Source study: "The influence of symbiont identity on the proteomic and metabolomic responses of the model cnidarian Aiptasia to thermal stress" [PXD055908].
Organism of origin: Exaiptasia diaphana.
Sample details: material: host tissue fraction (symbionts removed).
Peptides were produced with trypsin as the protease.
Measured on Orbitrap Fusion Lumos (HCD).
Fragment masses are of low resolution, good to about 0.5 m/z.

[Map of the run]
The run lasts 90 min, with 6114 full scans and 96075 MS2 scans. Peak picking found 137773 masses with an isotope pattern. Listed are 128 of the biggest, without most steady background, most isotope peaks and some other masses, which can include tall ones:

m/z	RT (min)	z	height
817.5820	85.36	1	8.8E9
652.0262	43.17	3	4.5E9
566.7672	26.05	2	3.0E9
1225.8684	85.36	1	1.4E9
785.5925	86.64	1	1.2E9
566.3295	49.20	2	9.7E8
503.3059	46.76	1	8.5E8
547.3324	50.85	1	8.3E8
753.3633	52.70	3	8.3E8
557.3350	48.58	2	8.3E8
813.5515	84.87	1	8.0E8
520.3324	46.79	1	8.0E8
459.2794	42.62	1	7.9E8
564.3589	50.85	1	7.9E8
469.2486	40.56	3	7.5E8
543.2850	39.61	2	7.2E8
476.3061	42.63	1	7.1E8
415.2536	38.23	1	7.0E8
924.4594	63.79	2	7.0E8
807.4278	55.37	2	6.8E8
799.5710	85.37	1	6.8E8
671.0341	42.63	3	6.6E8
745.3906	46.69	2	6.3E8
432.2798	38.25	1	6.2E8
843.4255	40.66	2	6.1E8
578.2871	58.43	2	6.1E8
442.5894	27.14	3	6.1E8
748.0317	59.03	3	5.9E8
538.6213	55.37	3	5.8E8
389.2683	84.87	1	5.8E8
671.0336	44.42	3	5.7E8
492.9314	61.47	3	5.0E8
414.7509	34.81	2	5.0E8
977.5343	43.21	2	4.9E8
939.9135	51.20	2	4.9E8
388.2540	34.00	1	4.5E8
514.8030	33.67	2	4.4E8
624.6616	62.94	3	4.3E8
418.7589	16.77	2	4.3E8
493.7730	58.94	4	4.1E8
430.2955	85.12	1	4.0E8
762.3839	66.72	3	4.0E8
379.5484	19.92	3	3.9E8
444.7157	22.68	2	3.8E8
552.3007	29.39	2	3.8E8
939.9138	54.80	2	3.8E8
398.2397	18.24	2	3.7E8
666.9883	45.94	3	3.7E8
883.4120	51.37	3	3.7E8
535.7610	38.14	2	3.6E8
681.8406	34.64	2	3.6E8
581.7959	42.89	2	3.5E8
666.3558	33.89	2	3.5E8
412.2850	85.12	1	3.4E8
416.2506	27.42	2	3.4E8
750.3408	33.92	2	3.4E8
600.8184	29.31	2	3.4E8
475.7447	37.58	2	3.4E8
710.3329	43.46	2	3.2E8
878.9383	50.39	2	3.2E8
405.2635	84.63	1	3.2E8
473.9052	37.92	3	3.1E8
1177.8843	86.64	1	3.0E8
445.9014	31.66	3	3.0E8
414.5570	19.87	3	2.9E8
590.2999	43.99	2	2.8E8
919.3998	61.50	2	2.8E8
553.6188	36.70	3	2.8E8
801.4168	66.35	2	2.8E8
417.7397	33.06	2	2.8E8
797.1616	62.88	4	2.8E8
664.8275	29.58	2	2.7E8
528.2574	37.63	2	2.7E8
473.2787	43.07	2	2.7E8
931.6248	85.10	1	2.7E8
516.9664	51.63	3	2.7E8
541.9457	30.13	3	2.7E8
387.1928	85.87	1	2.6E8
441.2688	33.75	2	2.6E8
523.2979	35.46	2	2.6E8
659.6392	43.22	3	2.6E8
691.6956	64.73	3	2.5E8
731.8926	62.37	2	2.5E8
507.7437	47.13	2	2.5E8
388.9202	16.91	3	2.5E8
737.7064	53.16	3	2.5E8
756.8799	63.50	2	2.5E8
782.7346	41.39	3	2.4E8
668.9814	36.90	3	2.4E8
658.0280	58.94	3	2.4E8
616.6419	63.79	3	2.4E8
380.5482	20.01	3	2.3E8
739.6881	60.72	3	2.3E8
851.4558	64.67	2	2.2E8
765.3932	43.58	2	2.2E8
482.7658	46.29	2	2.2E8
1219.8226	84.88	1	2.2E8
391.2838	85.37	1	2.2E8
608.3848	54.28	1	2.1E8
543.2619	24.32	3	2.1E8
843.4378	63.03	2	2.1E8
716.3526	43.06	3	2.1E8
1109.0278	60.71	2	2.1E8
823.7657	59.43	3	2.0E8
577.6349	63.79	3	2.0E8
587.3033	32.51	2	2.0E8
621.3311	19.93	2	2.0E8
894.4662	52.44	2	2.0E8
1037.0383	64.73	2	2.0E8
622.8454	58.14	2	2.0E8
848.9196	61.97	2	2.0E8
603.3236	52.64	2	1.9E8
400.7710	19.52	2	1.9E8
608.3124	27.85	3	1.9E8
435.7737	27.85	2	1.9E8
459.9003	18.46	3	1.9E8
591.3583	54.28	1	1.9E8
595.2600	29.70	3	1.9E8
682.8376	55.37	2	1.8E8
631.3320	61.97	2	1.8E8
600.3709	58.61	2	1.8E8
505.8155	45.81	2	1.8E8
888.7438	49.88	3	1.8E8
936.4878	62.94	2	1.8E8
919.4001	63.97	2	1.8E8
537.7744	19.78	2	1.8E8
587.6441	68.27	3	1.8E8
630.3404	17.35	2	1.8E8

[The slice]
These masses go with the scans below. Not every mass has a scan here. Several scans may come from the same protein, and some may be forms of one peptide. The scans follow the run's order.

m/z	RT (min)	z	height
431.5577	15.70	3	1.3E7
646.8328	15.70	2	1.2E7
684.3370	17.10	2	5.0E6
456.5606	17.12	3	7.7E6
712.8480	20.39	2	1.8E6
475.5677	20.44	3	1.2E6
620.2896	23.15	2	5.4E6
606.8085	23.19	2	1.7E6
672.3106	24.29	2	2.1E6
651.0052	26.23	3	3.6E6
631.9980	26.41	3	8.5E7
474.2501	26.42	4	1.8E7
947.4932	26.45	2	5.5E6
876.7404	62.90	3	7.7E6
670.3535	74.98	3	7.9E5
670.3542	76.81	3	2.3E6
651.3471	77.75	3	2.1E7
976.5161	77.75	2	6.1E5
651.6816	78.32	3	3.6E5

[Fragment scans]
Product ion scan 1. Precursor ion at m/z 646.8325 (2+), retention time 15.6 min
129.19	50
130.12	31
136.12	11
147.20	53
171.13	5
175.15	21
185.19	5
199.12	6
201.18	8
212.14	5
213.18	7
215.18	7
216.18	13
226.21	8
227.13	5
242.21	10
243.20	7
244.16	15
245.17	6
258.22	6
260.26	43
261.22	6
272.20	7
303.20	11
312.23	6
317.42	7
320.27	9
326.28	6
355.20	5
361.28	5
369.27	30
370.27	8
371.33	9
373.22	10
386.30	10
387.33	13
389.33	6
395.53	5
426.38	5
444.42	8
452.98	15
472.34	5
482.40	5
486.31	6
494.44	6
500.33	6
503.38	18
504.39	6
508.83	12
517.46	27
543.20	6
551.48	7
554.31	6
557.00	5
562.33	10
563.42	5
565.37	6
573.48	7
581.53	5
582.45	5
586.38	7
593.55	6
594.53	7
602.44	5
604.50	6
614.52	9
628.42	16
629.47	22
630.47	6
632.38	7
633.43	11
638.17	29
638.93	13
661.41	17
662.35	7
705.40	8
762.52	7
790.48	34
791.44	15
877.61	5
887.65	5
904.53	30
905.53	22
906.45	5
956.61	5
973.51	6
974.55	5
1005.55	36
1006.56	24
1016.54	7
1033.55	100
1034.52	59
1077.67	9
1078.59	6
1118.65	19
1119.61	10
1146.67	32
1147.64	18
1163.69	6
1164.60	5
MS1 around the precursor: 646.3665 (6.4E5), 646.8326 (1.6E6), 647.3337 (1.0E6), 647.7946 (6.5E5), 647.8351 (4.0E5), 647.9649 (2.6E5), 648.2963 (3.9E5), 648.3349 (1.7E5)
Sequences that fit:
#1 YRQNVENELK [very high, 98%]
Marked peaks: b8 at 1033.55, b8 13C at 1034.52, y1 at 147.20, y1-H2O at 129.19, y2 at 260.26, b6 at 790.48, b9 at 1146.67, b7 at 904.53, prec-H2O 2+ at 638.17, b8 2+ at 517.46, b7 13C at 905.53, a9 at 1118.65, b9 13C at 1147.64, y4 at 503.38, b5 at 661.41, b7 2+ at 452.98, b6 13C at 791.44, b2-NH3 at 303.20, a5 at 633.43, b4 at 562.33, y2-H2O at 242.21, y3-H2O at 371.33, b2 at 320.27, b5 13C at 662.35, a6 at 762.52, y5 at 632.38, b8-NH3 at 1016.54, y3 at 389.33, y8 at 973.51, y4-NH3 at 486.31, y4 13C at 504.39, y8-NH3 at 956.61

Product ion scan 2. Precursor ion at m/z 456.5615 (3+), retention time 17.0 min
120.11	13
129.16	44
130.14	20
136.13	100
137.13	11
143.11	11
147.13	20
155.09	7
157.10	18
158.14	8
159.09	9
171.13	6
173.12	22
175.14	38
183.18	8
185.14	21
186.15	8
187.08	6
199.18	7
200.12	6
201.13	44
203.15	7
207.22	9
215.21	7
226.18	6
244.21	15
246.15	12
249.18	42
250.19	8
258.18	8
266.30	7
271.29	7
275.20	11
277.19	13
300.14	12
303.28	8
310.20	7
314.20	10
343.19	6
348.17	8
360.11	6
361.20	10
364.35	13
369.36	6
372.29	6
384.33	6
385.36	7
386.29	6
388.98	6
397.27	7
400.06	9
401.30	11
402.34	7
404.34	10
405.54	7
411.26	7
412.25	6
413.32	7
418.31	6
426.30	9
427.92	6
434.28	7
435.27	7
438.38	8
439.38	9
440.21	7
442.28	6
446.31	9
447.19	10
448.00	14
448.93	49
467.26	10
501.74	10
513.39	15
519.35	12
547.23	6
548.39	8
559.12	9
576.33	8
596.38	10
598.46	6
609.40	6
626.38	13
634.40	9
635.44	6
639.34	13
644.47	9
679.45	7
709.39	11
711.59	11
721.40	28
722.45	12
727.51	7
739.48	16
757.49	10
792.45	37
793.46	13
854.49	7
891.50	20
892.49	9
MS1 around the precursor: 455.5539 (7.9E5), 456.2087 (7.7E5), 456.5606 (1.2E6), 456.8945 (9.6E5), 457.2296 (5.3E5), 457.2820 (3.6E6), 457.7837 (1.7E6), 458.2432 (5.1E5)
Sequences that fit:
#1 YLAEVASDDEKK [very high, 99%]
Marked peaks: imm. Y at 136.13, y1-H2O at 129.16, a2 at 249.18, y7 at 792.45, y6 at 721.40, y8 at 891.50, y1 at 147.13, y7 13C at 793.46, b2 at 277.19, y4 at 519.35, y6 13C at 722.45, y2 at 275.20, y3 at 404.34, y6 2+ at 361.20, y5 at 634.40, y8 2+ at 446.31, y8 13C at 892.49, b3 at 348.17, y2-NH3 at 258.18, b5 at 576.33

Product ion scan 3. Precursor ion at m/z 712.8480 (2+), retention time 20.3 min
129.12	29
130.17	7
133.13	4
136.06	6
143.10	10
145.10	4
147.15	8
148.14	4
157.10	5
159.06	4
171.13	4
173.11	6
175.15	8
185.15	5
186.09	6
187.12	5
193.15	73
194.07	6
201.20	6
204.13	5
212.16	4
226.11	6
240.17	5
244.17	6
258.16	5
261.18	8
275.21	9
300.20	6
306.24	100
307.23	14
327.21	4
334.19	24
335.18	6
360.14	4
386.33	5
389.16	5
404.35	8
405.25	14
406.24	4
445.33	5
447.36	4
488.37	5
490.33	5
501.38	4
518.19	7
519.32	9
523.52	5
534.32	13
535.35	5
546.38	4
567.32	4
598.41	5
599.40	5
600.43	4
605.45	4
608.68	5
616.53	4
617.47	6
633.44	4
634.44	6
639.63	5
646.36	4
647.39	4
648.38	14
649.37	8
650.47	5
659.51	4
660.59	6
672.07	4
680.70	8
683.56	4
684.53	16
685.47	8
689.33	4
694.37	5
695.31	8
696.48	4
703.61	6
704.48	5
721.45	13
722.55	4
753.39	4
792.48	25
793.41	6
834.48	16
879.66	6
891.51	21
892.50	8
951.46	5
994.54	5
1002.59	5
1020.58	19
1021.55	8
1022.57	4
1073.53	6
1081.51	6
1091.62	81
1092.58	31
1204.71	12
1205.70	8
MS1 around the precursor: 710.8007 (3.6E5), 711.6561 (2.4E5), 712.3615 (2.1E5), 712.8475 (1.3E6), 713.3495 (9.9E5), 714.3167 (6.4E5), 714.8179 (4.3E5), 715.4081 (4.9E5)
Relative to scan 2, the neutral mass is about 57.02 Da heavier. Shared peaks include that scan's y1, y2, y3, y4, y5, y6, y7 and y8. Shifted by that mass: that scan's b2 to 334.19, b3 to 405.25, b5 to 633.44.
Sequences that fit:
#1 (cam)-YLAEVASDDEKK [high, 85%]
Marked peaks: a2 at 306.24, y10 at 1091.62, a1 at 193.15, y10 13C at 1092.58, y1-H2O at 129.12, y7 at 792.48, b2 at 334.19, y8 at 891.51, y9 at 1020.58, b3 at 405.25, b4 at 534.32, y6 at 721.45, y11 at 1204.71, y4 at 519.32, y2 at 275.21, y11 13C at 1205.70, y8 13C at 892.50, y3 at 404.35, b9 at 1021.55, y1 at 147.15, y5 at 634.44, y7 13C at 793.41, y10-H2O at 1073.53, b4 13C at 535.35, y9-H2O at 1002.59, y3-H2O at 386.33, a5 at 605.45, b9 13C at 1022.57, b5 at 633.44, y6 13C at 722.55, b3 13C at 406.24, y4-H2O at 501.38

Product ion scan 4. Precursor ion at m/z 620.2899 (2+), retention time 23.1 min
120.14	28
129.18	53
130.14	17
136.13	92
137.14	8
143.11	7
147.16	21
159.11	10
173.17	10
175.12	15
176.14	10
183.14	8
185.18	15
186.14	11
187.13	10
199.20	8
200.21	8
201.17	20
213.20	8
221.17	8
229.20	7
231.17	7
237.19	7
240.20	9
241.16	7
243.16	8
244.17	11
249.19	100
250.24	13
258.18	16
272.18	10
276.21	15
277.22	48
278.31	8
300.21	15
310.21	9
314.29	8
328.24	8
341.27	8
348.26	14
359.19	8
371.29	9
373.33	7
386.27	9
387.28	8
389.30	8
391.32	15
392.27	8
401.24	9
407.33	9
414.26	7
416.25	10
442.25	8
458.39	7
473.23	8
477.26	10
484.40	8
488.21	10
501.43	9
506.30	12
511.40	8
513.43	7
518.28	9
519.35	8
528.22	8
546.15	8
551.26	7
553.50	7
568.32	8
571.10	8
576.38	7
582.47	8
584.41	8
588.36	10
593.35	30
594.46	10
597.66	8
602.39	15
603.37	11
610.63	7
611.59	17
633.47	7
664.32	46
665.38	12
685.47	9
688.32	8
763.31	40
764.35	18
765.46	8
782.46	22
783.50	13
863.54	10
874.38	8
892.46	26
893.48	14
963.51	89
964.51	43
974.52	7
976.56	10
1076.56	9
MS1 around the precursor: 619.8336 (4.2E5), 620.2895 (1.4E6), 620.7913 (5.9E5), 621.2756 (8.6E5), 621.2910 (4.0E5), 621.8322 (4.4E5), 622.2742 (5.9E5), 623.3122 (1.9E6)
Relative to scan 2, the neutral mass is about 128.10 Da lighter. The peaks in common include scan 2's b2, b3, b5 and y1. Moved by the same mass: that scan's y3 to 276.21 (y2 here), y4 to 391.32 (y3 here), y5 to 506.30 (y4 here), y6 to 593.35 (y5 here), y7 to 664.32 (y6 here).
Sequences that fit:
#1 YLAEVASDDEK [very high, 99%]
Marked peaks: a2 at 249.19, y9 at 963.51, y1-H2O at 129.18, b2 at 277.22, y6 at 664.32, y7 at 763.31, y5 at 593.35, y8 at 892.46, y1 at 147.16, y7 13C at 764.35, prec-H2O 2+ at 611.59, y2-H2O at 258.18, y2 at 276.21, y3 at 391.32, b3 at 348.26, y8 13C at 893.48, y6 13C at 665.38, y4 at 506.30, y4-H2O at 488.21, b4 at 477.26, y5 13C at 594.46, y10 at 1076.56, y8-H2O at 874.38, b5 at 576.38

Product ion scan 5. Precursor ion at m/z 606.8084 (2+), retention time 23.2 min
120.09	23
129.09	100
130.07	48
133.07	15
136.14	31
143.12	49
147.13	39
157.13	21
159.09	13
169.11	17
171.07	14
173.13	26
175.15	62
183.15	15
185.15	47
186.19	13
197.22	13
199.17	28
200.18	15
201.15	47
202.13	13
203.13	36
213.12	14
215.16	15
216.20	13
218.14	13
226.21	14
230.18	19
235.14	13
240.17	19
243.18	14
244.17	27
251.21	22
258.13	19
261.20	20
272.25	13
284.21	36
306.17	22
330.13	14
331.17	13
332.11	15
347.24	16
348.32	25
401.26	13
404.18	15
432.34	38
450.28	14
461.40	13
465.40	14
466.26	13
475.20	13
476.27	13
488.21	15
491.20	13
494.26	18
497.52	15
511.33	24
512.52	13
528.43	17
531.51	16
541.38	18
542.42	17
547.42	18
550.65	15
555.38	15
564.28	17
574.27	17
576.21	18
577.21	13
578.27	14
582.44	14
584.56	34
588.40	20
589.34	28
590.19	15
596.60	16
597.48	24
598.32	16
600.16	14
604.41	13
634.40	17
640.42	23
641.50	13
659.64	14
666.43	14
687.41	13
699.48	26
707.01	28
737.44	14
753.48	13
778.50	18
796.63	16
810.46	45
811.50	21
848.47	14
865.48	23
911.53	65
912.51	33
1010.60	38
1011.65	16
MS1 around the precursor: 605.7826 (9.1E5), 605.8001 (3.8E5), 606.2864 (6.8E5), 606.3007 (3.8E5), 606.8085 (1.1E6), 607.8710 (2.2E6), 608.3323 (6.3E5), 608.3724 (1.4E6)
Sequences that fit:
#1 TTVTGIEYSNK [very high, 99%]
Marked peaks: y1-H2O at 129.09, y8 at 911.53, a2 at 175.15, b2-H2O at 185.15, y7 at 810.46, y1 at 147.13, y9 at 1010.60, b2 at 203.13, b3-H2O at 284.21, y8 13C at 912.51, imm. Y at 136.14, y2-NH3 at 244.17, y3 at 348.32, y4 at 511.33, b8 at 865.48, y5 at 640.42, y7 13C at 811.50, y2 at 261.20, y4-NH3 at 494.26, y9 13C at 1011.65, b6-H2O at 555.38, y2-H2O at 243.18, y6 at 753.48

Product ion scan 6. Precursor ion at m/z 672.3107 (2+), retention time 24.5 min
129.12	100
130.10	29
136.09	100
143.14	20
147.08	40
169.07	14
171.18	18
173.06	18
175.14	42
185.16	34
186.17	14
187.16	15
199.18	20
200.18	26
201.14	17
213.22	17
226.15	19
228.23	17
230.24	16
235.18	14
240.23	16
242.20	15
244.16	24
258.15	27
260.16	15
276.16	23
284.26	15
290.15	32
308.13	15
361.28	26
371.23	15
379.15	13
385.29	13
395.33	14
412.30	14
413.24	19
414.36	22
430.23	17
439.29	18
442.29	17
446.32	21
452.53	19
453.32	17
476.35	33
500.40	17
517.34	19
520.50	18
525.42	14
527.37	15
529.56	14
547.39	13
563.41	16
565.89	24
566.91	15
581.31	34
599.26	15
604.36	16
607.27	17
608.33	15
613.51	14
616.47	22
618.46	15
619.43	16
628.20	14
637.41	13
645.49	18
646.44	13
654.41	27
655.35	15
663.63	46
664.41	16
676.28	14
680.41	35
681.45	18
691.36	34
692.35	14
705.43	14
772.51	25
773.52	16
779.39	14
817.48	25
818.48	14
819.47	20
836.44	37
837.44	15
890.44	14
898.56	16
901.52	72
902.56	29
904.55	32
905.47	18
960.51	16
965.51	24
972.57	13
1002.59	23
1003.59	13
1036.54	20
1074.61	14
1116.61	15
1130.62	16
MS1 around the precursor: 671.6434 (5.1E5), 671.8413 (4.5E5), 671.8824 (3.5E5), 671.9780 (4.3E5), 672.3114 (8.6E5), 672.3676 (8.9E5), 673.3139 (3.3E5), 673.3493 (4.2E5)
Sequences that fit:
#1 GSYAEGVVGM(ox)TEK [very high, 99%]
Marked peaks: y1-H2O at 129.12, imm. Y at 136.09, prec-H2O 2+ at 663.63, y1 at 147.08, y8 at 836.44, y6 at 680.41, y5 at 581.31, b3-H2O at 290.15, y2-H2O at 258.15, b4-H2O at 361.28, y9 at 965.51, y2 at 276.16, y10 at 1036.54, y8-NH3 at 819.47, y6 13C at 681.45, b3 at 308.13, y8 13C at 837.44, y7 at 779.39, b4 at 379.15

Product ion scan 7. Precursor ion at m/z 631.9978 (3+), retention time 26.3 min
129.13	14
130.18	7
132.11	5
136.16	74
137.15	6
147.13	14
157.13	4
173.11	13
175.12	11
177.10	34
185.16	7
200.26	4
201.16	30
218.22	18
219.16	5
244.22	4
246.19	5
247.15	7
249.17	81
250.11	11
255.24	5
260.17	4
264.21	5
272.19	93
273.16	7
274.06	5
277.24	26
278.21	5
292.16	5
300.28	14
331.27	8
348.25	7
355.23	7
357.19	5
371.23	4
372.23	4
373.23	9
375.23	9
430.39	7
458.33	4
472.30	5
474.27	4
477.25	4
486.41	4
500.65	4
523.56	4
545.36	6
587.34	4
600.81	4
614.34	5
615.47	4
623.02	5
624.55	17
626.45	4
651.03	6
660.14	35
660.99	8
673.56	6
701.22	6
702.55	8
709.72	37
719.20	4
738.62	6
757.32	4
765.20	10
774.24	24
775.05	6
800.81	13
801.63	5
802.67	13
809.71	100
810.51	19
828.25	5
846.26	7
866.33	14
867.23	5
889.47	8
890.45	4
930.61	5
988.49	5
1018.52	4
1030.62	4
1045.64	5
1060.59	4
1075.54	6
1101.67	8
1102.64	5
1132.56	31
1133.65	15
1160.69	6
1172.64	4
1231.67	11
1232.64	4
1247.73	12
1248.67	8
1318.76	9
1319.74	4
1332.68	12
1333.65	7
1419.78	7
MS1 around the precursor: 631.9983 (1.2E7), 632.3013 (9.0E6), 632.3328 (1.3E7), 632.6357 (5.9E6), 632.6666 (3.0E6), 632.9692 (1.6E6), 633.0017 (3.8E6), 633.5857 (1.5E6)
Compared with scan 2, this peptide measures about 526.31 Da heavier. Shared peaks include that scan's b2, b3 and y1. Moved by the same mass, divided by the ion's charge: scan 2's y3 to 930.61 (y8 here), y4 to 1045.64 (y9 here), y5 to 1160.69 (y10 here), y6 to 1247.73 (y11 here), y6 2+ to 624.55 (y11 2+ here).
Sequences that fit:
#1 YLAEVASDDEKKDVIAK [very high, 99%]
Marked peaks: y15 2+ at 809.71, a2 at 249.17, imm. Y at 136.16, y13 2+ at 709.72, y12 2+ at 660.14, y2-NH3 at 201.16, b2 at 277.24, y14 2+ at 774.24, y2 at 218.22, y11 2+ at 624.55, y16 2+ at 866.33, y1 at 147.13, y1-H2O at 129.13, y15-H2O 2+ or y15-NH3 2+ at 800.81, b12-NH3 at 1332.68, y11 at 1247.73, y14-H2O 2+ at 765.20, y12 at 1318.76, y3 at 331.27, y11 13C at 1248.67, b3 at 348.25, y4 at 430.39, b12-NH3 13C at 1333.65, y6 at 673.56, y5 at 545.36, b10-H2O at 1075.54, y10 at 1160.69, y8 at 930.61, y9 at 1045.64, y12 13C at 1319.74, y9 2+ at 523.56, b4 at 477.25

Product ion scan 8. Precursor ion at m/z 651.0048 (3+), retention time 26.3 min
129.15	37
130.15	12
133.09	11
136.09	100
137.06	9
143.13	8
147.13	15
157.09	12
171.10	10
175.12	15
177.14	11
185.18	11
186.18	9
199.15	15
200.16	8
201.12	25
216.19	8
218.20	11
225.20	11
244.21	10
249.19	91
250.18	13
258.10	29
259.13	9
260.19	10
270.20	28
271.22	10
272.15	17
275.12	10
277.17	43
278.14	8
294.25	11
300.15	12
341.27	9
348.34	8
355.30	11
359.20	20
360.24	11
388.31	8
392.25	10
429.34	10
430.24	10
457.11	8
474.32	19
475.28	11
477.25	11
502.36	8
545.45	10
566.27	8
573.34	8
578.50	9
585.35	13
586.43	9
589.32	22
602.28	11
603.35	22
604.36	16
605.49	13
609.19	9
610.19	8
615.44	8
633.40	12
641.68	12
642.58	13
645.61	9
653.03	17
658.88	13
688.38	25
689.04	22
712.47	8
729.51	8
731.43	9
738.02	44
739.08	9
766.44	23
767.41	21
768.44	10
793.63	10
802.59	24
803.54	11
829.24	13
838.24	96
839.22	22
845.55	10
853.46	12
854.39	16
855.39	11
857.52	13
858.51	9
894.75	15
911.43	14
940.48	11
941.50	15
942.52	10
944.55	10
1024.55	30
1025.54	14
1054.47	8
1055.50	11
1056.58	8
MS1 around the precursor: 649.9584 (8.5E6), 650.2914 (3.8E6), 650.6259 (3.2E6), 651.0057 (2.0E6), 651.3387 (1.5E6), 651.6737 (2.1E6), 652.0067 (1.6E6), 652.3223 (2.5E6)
Relative to scan 7, the neutral mass is about 57.02 Da heavier. Shared peaks include that scan's b2, b4, y1 and y2. Shifted by that mass, divided by the ion's charge: that scan's y5 to 602.28, y11 2+ to 653.03, y12 2+ to 688.38, y13 2+ to 738.02, y15 2+ to 838.24.
Sequences that fit:
#1 YLAEVASDDEKKD(cam)VIAK [low, 60%]
#2 YLAEVASDDEKK(cam)DVIAK [very low, 10%]
Marked peaks, taking the likeliest candidate: imm. Y at 136.09, y15 2+ at 838.24, a2 at 249.19, y13 2+ at 738.02, b2 at 277.17, y1-H2O at 129.15, y12 2+ at 688.38, y11 2+ at 653.03, y1 at 147.13, y2 at 218.20, y5 at 602.28, b4 at 477.25

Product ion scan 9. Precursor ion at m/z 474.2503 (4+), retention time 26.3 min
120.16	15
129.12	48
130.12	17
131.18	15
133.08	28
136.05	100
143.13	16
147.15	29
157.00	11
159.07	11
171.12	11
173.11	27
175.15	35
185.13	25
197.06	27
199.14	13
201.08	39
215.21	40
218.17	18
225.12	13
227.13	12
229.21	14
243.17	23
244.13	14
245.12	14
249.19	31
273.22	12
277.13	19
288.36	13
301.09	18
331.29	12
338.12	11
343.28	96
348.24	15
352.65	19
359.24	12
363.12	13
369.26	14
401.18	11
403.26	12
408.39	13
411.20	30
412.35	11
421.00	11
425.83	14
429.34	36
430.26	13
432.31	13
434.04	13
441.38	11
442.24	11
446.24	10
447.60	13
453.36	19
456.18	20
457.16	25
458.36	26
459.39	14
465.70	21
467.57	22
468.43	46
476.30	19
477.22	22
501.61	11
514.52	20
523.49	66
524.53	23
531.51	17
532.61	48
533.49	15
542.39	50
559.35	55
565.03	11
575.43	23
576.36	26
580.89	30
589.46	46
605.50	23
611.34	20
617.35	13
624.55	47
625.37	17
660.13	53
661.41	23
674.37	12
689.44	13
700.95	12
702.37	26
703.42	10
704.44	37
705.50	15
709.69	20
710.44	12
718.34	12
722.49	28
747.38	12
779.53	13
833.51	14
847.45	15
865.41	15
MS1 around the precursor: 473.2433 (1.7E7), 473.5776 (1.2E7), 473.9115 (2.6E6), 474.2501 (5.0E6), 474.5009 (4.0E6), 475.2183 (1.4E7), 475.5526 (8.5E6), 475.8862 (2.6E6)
Same neutral mass as scan 7, at another charge and at about the same time. The peaks in common include that scan's b3, b4, y1, y2, y3, y9 2+, y11 2+ and y12 2+.
Sequences that fit:
#1 YLAEVASDDEKKDVIAK [very high, 99%]
Marked peaks: imm. Y at 136.05, y9 2+ at 523.49, y12 2+ at 660.13, y1-H2O at 129.12, y11 2+ at 624.55, a2 at 249.19, y10 2+ at 580.89, y1 at 147.15, b5 at 576.36, b4 at 477.22, b11 2+ at 611.34, b2 at 277.13, y2 at 218.17, b3 at 348.24, y3 at 331.29

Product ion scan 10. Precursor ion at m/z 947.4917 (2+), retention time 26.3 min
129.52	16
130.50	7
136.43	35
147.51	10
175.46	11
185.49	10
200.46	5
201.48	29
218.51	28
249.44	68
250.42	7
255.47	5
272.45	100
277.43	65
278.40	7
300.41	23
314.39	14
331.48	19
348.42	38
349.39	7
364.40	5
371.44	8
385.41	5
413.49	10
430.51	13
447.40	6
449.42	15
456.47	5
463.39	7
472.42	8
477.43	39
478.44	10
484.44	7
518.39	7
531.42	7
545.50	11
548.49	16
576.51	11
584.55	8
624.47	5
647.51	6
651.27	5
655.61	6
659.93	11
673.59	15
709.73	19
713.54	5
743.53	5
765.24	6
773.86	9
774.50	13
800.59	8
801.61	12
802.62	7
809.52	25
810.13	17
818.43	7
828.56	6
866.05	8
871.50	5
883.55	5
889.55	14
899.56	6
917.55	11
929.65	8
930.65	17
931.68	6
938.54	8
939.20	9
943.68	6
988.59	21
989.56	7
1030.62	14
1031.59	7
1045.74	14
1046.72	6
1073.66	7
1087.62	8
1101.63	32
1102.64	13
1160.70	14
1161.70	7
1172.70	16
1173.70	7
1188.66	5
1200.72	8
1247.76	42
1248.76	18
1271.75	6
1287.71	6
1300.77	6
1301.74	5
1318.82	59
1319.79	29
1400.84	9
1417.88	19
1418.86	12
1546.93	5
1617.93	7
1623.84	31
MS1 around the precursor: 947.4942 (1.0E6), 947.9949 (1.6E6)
The same neutral mass as scan 7, at another charge and at about the same time. Shared peaks include that scan's y9, y10, y11, y11 2+, y12, y12 2+, y13 2+ and y15 2+.
Sequences that fit:
#1 YLAEVASDDEKKDVIAK [very high, 99%]
Marked peaks: a2 at 249.44, b2 at 277.43, y12 at 1318.82, y11 at 1247.76, b4 at 477.43, b3 at 348.42, y12 13C at 1319.79, y2 at 218.51, y15 2+ at 809.52, y13 2+ at 709.73, y13 at 1417.88, y3 at 331.48, y11 13C at 1248.76, y8 at 930.65, a5 at 548.49, y6 at 673.59, a4 at 449.42, y10 at 1160.70, y9 at 1045.74, y3-NH3 at 314.39, y4 at 430.51, y7 at 801.61, y13 13C at 1418.86, y12 2+ at 659.93, b5 at 576.51, y5 at 545.50, b4 13C at 478.44, y4-NH3 at 413.49, y1 at 147.51, y13-NH3 at 1400.84, y10 13C at 1161.70, y7 13C at 802.62, y15 at 1617.93, y12-H2O at 1300.77, y8 13C at 931.68, y9 13C at 1046.72, b6 at 647.51, y6-H2O at 655.61, y11 2+ at 624.47, y2-H2O at 200.46

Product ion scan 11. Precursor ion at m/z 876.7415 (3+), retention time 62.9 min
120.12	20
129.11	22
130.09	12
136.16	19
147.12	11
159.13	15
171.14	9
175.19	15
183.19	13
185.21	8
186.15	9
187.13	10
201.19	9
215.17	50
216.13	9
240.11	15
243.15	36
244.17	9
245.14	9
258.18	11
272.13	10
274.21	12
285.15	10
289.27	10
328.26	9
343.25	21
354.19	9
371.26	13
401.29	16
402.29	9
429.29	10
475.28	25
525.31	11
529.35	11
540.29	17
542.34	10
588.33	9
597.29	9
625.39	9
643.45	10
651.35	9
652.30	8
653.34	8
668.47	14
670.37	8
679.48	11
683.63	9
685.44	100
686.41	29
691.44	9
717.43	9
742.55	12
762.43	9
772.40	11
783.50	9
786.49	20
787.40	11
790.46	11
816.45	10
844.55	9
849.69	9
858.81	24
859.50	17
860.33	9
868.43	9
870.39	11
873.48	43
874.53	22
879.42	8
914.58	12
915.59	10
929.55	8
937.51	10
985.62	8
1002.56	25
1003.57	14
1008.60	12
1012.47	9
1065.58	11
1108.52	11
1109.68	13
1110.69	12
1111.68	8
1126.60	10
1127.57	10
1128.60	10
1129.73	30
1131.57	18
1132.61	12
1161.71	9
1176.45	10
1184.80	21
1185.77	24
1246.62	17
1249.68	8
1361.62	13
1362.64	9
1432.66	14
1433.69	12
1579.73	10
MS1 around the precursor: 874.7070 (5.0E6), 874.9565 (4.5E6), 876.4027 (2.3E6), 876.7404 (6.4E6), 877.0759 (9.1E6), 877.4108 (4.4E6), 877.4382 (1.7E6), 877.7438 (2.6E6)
Sequences that fit:
#1 IEQGANWIHFADDEESTPIWNR [very high, 99%]
Marked peaks: y5 at 685.44, a2 at 215.17, y7 at 873.48, b2 at 243.15, y19 2+ at 1129.73, y5 13C at 686.41, y3 at 475.28, y8 at 1002.56, y7 13C at 874.53, a3 or y5 2+ at 343.25, y6 at 786.49, imm. F at 120.12, y9 at 1131.57, y10 at 1246.62, imm. W at 159.13, y1 at 175.19, y12 at 1432.66, y8 13C at 1003.57, b3 at 371.26, y11 at 1361.62, y12 13C at 1433.69, y9 13C at 1132.61, y16 2+ at 1008.60, y13 2+ at 790.46, y17 2+ at 1065.58, b9 2+ at 525.31, y6 13C at 787.40, y2-NH3 at 272.13, y2 at 289.27, y13 at 1579.73, y4 at 588.33, b3-NH3 at 354.19, b20-H2O 2+ at 1161.71, y11 13C at 1362.64, b11-H2O 2+ at 625.39

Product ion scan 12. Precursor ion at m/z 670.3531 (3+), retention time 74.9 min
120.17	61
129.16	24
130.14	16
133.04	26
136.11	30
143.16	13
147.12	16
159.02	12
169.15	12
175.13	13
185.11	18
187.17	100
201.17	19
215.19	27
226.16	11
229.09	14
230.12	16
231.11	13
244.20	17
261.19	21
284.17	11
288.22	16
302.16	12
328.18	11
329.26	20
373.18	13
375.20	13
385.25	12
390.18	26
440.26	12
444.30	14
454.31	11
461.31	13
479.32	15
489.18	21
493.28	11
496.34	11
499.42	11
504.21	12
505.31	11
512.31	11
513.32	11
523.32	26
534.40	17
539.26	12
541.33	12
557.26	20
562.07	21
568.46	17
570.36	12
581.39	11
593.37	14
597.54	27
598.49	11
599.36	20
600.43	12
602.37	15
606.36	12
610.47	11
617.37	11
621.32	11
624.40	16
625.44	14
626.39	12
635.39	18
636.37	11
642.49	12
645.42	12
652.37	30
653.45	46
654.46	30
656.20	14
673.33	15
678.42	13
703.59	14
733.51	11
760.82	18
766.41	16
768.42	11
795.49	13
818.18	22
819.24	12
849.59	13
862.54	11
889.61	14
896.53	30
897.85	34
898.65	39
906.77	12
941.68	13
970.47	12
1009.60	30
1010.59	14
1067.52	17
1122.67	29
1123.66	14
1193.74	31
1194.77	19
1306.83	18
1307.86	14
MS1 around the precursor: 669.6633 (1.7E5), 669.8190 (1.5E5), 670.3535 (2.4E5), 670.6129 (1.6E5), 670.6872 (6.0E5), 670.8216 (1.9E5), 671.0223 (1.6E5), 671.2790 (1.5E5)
Sequences that fit:
#1 DVC(cam)NDVLALLTNH(cam)LINK [low, 45%]
Marked peaks: a2 at 187.17, y11 2+ at 653.45, y15 2+ at 897.85, y10 at 1193.74, y8 at 1009.60, y7 at 896.53, y9 at 1122.67, b2 at 215.19, y10 2+ at 597.54, y1-H2O at 129.16, y14 2+ at 818.18, y9 2+ at 562.07, b4 at 489.18, y2 at 261.19, b10 2+ at 557.26, y10 13C at 1194.77, y11 at 1306.83, y2-NH3 or y4 2+ at 244.20, y1 at 147.12, y9 13C at 1123.66, b8 2+ at 444.30, y12 2+ at 703.59, y11 13C at 1307.86, y8 13C at 1010.59, y6 at 795.49, b3 at 375.20

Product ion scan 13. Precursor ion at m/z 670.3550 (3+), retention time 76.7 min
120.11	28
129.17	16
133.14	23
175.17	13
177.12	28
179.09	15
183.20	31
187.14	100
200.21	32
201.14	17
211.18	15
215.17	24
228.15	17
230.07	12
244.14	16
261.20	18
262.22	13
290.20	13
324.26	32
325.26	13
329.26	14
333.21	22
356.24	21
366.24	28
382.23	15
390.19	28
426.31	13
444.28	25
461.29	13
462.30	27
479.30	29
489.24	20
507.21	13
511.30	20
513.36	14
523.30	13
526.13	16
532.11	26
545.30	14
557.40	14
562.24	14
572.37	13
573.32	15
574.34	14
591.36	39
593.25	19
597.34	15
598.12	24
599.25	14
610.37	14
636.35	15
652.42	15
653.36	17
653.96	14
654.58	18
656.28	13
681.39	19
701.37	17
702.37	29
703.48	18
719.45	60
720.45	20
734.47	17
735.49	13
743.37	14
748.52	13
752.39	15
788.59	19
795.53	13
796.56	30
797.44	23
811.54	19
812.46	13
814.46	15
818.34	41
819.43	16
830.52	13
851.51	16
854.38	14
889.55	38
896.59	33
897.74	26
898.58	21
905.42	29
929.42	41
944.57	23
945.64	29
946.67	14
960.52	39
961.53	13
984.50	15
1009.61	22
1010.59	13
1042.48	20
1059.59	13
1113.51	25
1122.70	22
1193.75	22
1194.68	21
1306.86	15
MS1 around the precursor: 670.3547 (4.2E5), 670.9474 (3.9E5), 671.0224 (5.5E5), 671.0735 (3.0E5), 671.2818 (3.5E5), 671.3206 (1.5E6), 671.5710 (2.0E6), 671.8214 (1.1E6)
Sequences that fit:
#1 DVC(cam)NDVLALLTNH(cam)LINK [low, 60%]
Marked peaks: a2 at 187.14, b14 2+ or y14 2+ at 818.34, y7 at 896.59, b10 at 1113.51, b8 2+ at 444.28, b2 at 215.17, y10 at 1193.75, y8 at 1009.61, y9 at 1122.70, y10 13C at 1194.68, y3-H2O at 356.24, b4 at 489.24, y5 at 681.39, y2 at 261.20, y2-NH3 or y4 2+ at 244.14, y10 2+ at 597.34, y11 at 1306.86, y11 2+ at 653.96, b10 2+ at 557.40, y8 13C at 1010.59, y6 at 795.53

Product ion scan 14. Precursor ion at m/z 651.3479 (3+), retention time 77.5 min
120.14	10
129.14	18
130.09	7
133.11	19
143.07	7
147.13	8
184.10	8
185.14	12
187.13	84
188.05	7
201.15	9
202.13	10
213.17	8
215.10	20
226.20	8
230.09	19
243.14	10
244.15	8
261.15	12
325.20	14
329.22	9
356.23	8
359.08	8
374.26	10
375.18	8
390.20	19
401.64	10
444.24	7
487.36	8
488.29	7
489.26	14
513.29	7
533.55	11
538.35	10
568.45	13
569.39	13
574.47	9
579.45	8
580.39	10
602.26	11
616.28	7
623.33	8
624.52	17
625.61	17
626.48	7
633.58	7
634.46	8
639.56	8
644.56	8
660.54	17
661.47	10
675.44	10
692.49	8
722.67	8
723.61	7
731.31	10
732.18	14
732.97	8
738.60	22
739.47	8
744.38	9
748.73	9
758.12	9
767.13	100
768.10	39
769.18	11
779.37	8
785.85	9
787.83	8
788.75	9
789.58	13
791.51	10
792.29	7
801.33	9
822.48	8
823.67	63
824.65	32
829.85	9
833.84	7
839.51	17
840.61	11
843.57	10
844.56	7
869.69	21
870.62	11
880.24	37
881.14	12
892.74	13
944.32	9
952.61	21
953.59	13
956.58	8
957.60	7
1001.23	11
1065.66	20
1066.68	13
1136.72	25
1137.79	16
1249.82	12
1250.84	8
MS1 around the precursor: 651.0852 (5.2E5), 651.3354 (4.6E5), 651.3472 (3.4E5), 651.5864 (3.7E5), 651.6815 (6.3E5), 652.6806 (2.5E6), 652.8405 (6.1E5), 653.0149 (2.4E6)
Sequences that fit:
#1 DVC(cam)NDVLALLTNHLINK [very high, 99%]
Marked peaks: a2 at 187.13, y10 at 1136.72, y6 at 738.60, y8 at 952.61, y15 2+ at 869.69, b2 at 215.10, y9 at 1065.66, y1-H2O at 129.14, y5 at 624.52, y7 at 839.51, y10 13C at 1137.79, b4 at 489.26, y8 13C at 953.59, y9 13C at 1066.68, y14 2+ at 789.58, y2 at 261.15, y11 at 1249.82, y7 13C at 840.61, y9 2+ at 533.55, y2-H2O at 243.14, y3 at 374.26, y6 13C at 739.47, y7-NH3 at 822.48, y11 13C at 1250.84, y4 at 487.36, y1 at 147.13, b3 at 375.18, b8 2+ at 444.24

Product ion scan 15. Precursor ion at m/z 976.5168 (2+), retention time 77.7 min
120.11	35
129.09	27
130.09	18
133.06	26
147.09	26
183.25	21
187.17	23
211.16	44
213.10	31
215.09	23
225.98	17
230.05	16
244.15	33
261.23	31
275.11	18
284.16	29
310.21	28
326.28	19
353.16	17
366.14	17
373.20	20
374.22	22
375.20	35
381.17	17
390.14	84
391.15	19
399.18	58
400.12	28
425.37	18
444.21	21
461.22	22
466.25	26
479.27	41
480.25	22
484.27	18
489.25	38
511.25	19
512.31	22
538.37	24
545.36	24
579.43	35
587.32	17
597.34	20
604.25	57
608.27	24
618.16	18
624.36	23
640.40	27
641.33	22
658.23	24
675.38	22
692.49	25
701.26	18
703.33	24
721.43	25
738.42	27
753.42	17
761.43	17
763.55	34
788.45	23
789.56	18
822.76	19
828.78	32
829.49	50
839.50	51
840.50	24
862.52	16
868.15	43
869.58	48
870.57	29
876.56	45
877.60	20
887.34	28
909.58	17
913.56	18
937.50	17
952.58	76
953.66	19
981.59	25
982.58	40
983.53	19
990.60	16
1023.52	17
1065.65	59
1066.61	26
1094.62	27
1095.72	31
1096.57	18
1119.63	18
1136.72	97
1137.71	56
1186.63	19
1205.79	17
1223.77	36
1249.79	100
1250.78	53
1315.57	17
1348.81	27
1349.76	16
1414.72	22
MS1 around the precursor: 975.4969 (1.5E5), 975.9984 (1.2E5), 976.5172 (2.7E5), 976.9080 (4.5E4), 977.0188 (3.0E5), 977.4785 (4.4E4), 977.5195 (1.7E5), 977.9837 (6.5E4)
Same neutral mass as scan 14, in a different charge state and at about the same time. Recurring here: scan 14's y5, y6, y7, y8, y9, y10, y11 and y15 2+.
Sequences that fit:
#1 DVC(cam)NDVLALLTNHLINK [very high, 99%]
Marked peaks: y11 at 1249.79, y10 at 1136.72, y8 at 952.58, y9 at 1065.65, b5 at 604.25, y10 13C at 1137.71, y11 13C at 1250.78, y7 at 839.50, y15 2+ at 869.58, b4 at 489.25, b3 at 375.20, y2 at 261.23, b8 at 887.34, y6 at 738.42, y12 at 1348.81, y1-H2O at 129.09, y9 13C at 1066.61, y1 at 147.09, y6-NH3 at 721.43, b6 at 703.33, y7 13C at 840.50, a2 at 187.17, y5 at 624.36, a7 at 788.45, b2 at 215.09, y3 at 374.22, a6 or y12 2+ at 675.38, a4 at 461.22, y8 13C at 953.66, a11 at 1186.63, y12 13C at 1349.76

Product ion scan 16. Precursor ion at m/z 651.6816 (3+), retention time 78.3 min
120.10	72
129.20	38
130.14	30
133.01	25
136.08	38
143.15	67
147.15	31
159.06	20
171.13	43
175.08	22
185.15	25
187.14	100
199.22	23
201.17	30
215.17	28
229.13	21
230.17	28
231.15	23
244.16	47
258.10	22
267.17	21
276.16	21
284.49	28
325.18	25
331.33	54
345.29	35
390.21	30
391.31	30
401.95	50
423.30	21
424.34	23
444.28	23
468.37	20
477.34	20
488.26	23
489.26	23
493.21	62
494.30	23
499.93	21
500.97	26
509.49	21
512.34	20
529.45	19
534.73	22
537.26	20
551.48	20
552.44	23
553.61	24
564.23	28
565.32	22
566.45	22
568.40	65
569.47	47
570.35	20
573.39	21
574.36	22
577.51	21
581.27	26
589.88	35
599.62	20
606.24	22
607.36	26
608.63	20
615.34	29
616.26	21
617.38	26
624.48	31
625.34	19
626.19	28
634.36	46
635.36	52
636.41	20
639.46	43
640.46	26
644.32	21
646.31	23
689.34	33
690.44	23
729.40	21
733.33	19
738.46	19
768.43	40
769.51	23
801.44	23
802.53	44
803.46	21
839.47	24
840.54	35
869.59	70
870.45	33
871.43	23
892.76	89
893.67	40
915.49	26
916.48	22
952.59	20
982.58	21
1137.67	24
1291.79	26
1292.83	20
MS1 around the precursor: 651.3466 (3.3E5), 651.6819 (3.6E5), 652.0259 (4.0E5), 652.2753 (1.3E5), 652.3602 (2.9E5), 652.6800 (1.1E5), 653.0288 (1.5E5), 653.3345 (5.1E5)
Sequences that fit:
#1 DVC(cam)NDVLALLTNHLINK with an M+1 precursor [very high, 99%]
Marked peaks: a2 at 187.14, y15 2+ at 869.59, y4 2+ or y2-NH3 at 244.16, y1-H2O at 129.20, y5 at 624.48, y1 at 147.15, b2 at 215.17, b9 2+ at 500.97, y7 at 839.47, b4 at 489.26, b8 2+ at 444.28, y8 at 952.59, b13 2+ at 733.33, y6 at 738.46

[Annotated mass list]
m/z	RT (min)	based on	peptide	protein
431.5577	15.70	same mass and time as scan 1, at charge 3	YRQNVENELK	14-3-3 domain-containing protein (A0A913XGI1)
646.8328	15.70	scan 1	YRQNVENELK	14-3-3 domain-containing protein (A0A913XGI1)
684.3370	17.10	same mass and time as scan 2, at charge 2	YLAEVASDDEKK	14-3-3 domain-containing protein (A0A913XGI1)
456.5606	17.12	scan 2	YLAEVASDDEKK	14-3-3 domain-containing protein (A0A913XGI1)
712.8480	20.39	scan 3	(cam)-YLAEVASDDEKK	14-3-3 domain-containing protein (A0A913XGI1)
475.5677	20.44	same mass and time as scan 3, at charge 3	(cam)-YLAEVASDDEKK	14-3-3 domain-containing protein (A0A913XGI1)
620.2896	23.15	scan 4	YLAEVASDDEK	14-3-3 domain-containing protein (A0A913XGI1)
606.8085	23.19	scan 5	TTVTGIEYSNK	Amine oxidase (A0A913X916)
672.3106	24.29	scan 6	GSYAEGVVGM(ox)TEK	Amine oxidase (A0A913X916)
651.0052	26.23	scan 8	YLAEVASDDEKKD(cam)VIAK (uncertain)	14-3-3 domain-containing protein (A0A913XGI1), if the peptide is right
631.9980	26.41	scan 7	YLAEVASDDEKKDVIAK	14-3-3 domain-containing protein (A0A913XGI1)
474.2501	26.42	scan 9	YLAEVASDDEKKDVIAK	14-3-3 domain-containing protein (A0A913XGI1)
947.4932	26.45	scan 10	YLAEVASDDEKKDVIAK	14-3-3 domain-containing protein (A0A913XGI1)
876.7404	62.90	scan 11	IEQGANWIHFADDEESTPIWNR	Amine oxidase (A0A913X916)
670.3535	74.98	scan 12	DVC(cam)NDVLALLTNH(cam)LINK (only a guess)	14-3-3 domain-containing protein (A0A913XGI1), if the peptide is right
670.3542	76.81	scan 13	DVC(cam)NDVLALLTNH(cam)LINK (uncertain)	14-3-3 domain-containing protein (A0A913XGI1), if the peptide is right
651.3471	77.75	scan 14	DVC(cam)NDVLALLTNHLINK	14-3-3 domain-containing protein (A0A913XGI1)
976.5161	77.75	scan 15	DVC(cam)NDVLALLTNHLINK	14-3-3 domain-containing protein (A0A913XGI1)
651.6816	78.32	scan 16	DVC(cam)NDVLALLTNHLINK with an M+1 precursor	14-3-3 domain-containing protein (A0A913XGI1)

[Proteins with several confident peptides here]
- Scans 1, 2, 3, 4, 7, 9, 10, 14, 15 and 16: 5 peptides of 14-3-3 domain-containing protein (A0A913XGI1). These scans cover residues 86-112 and 132-148 of its 244 residues. Scans 8, 12 and 13 may belong here too.
- Scans 5, 6 and 11: 3 peptides of Amine oxidase (A0A913X916). These scans cover residues 78-99, 229-239 and 394-406 of its 458 residues.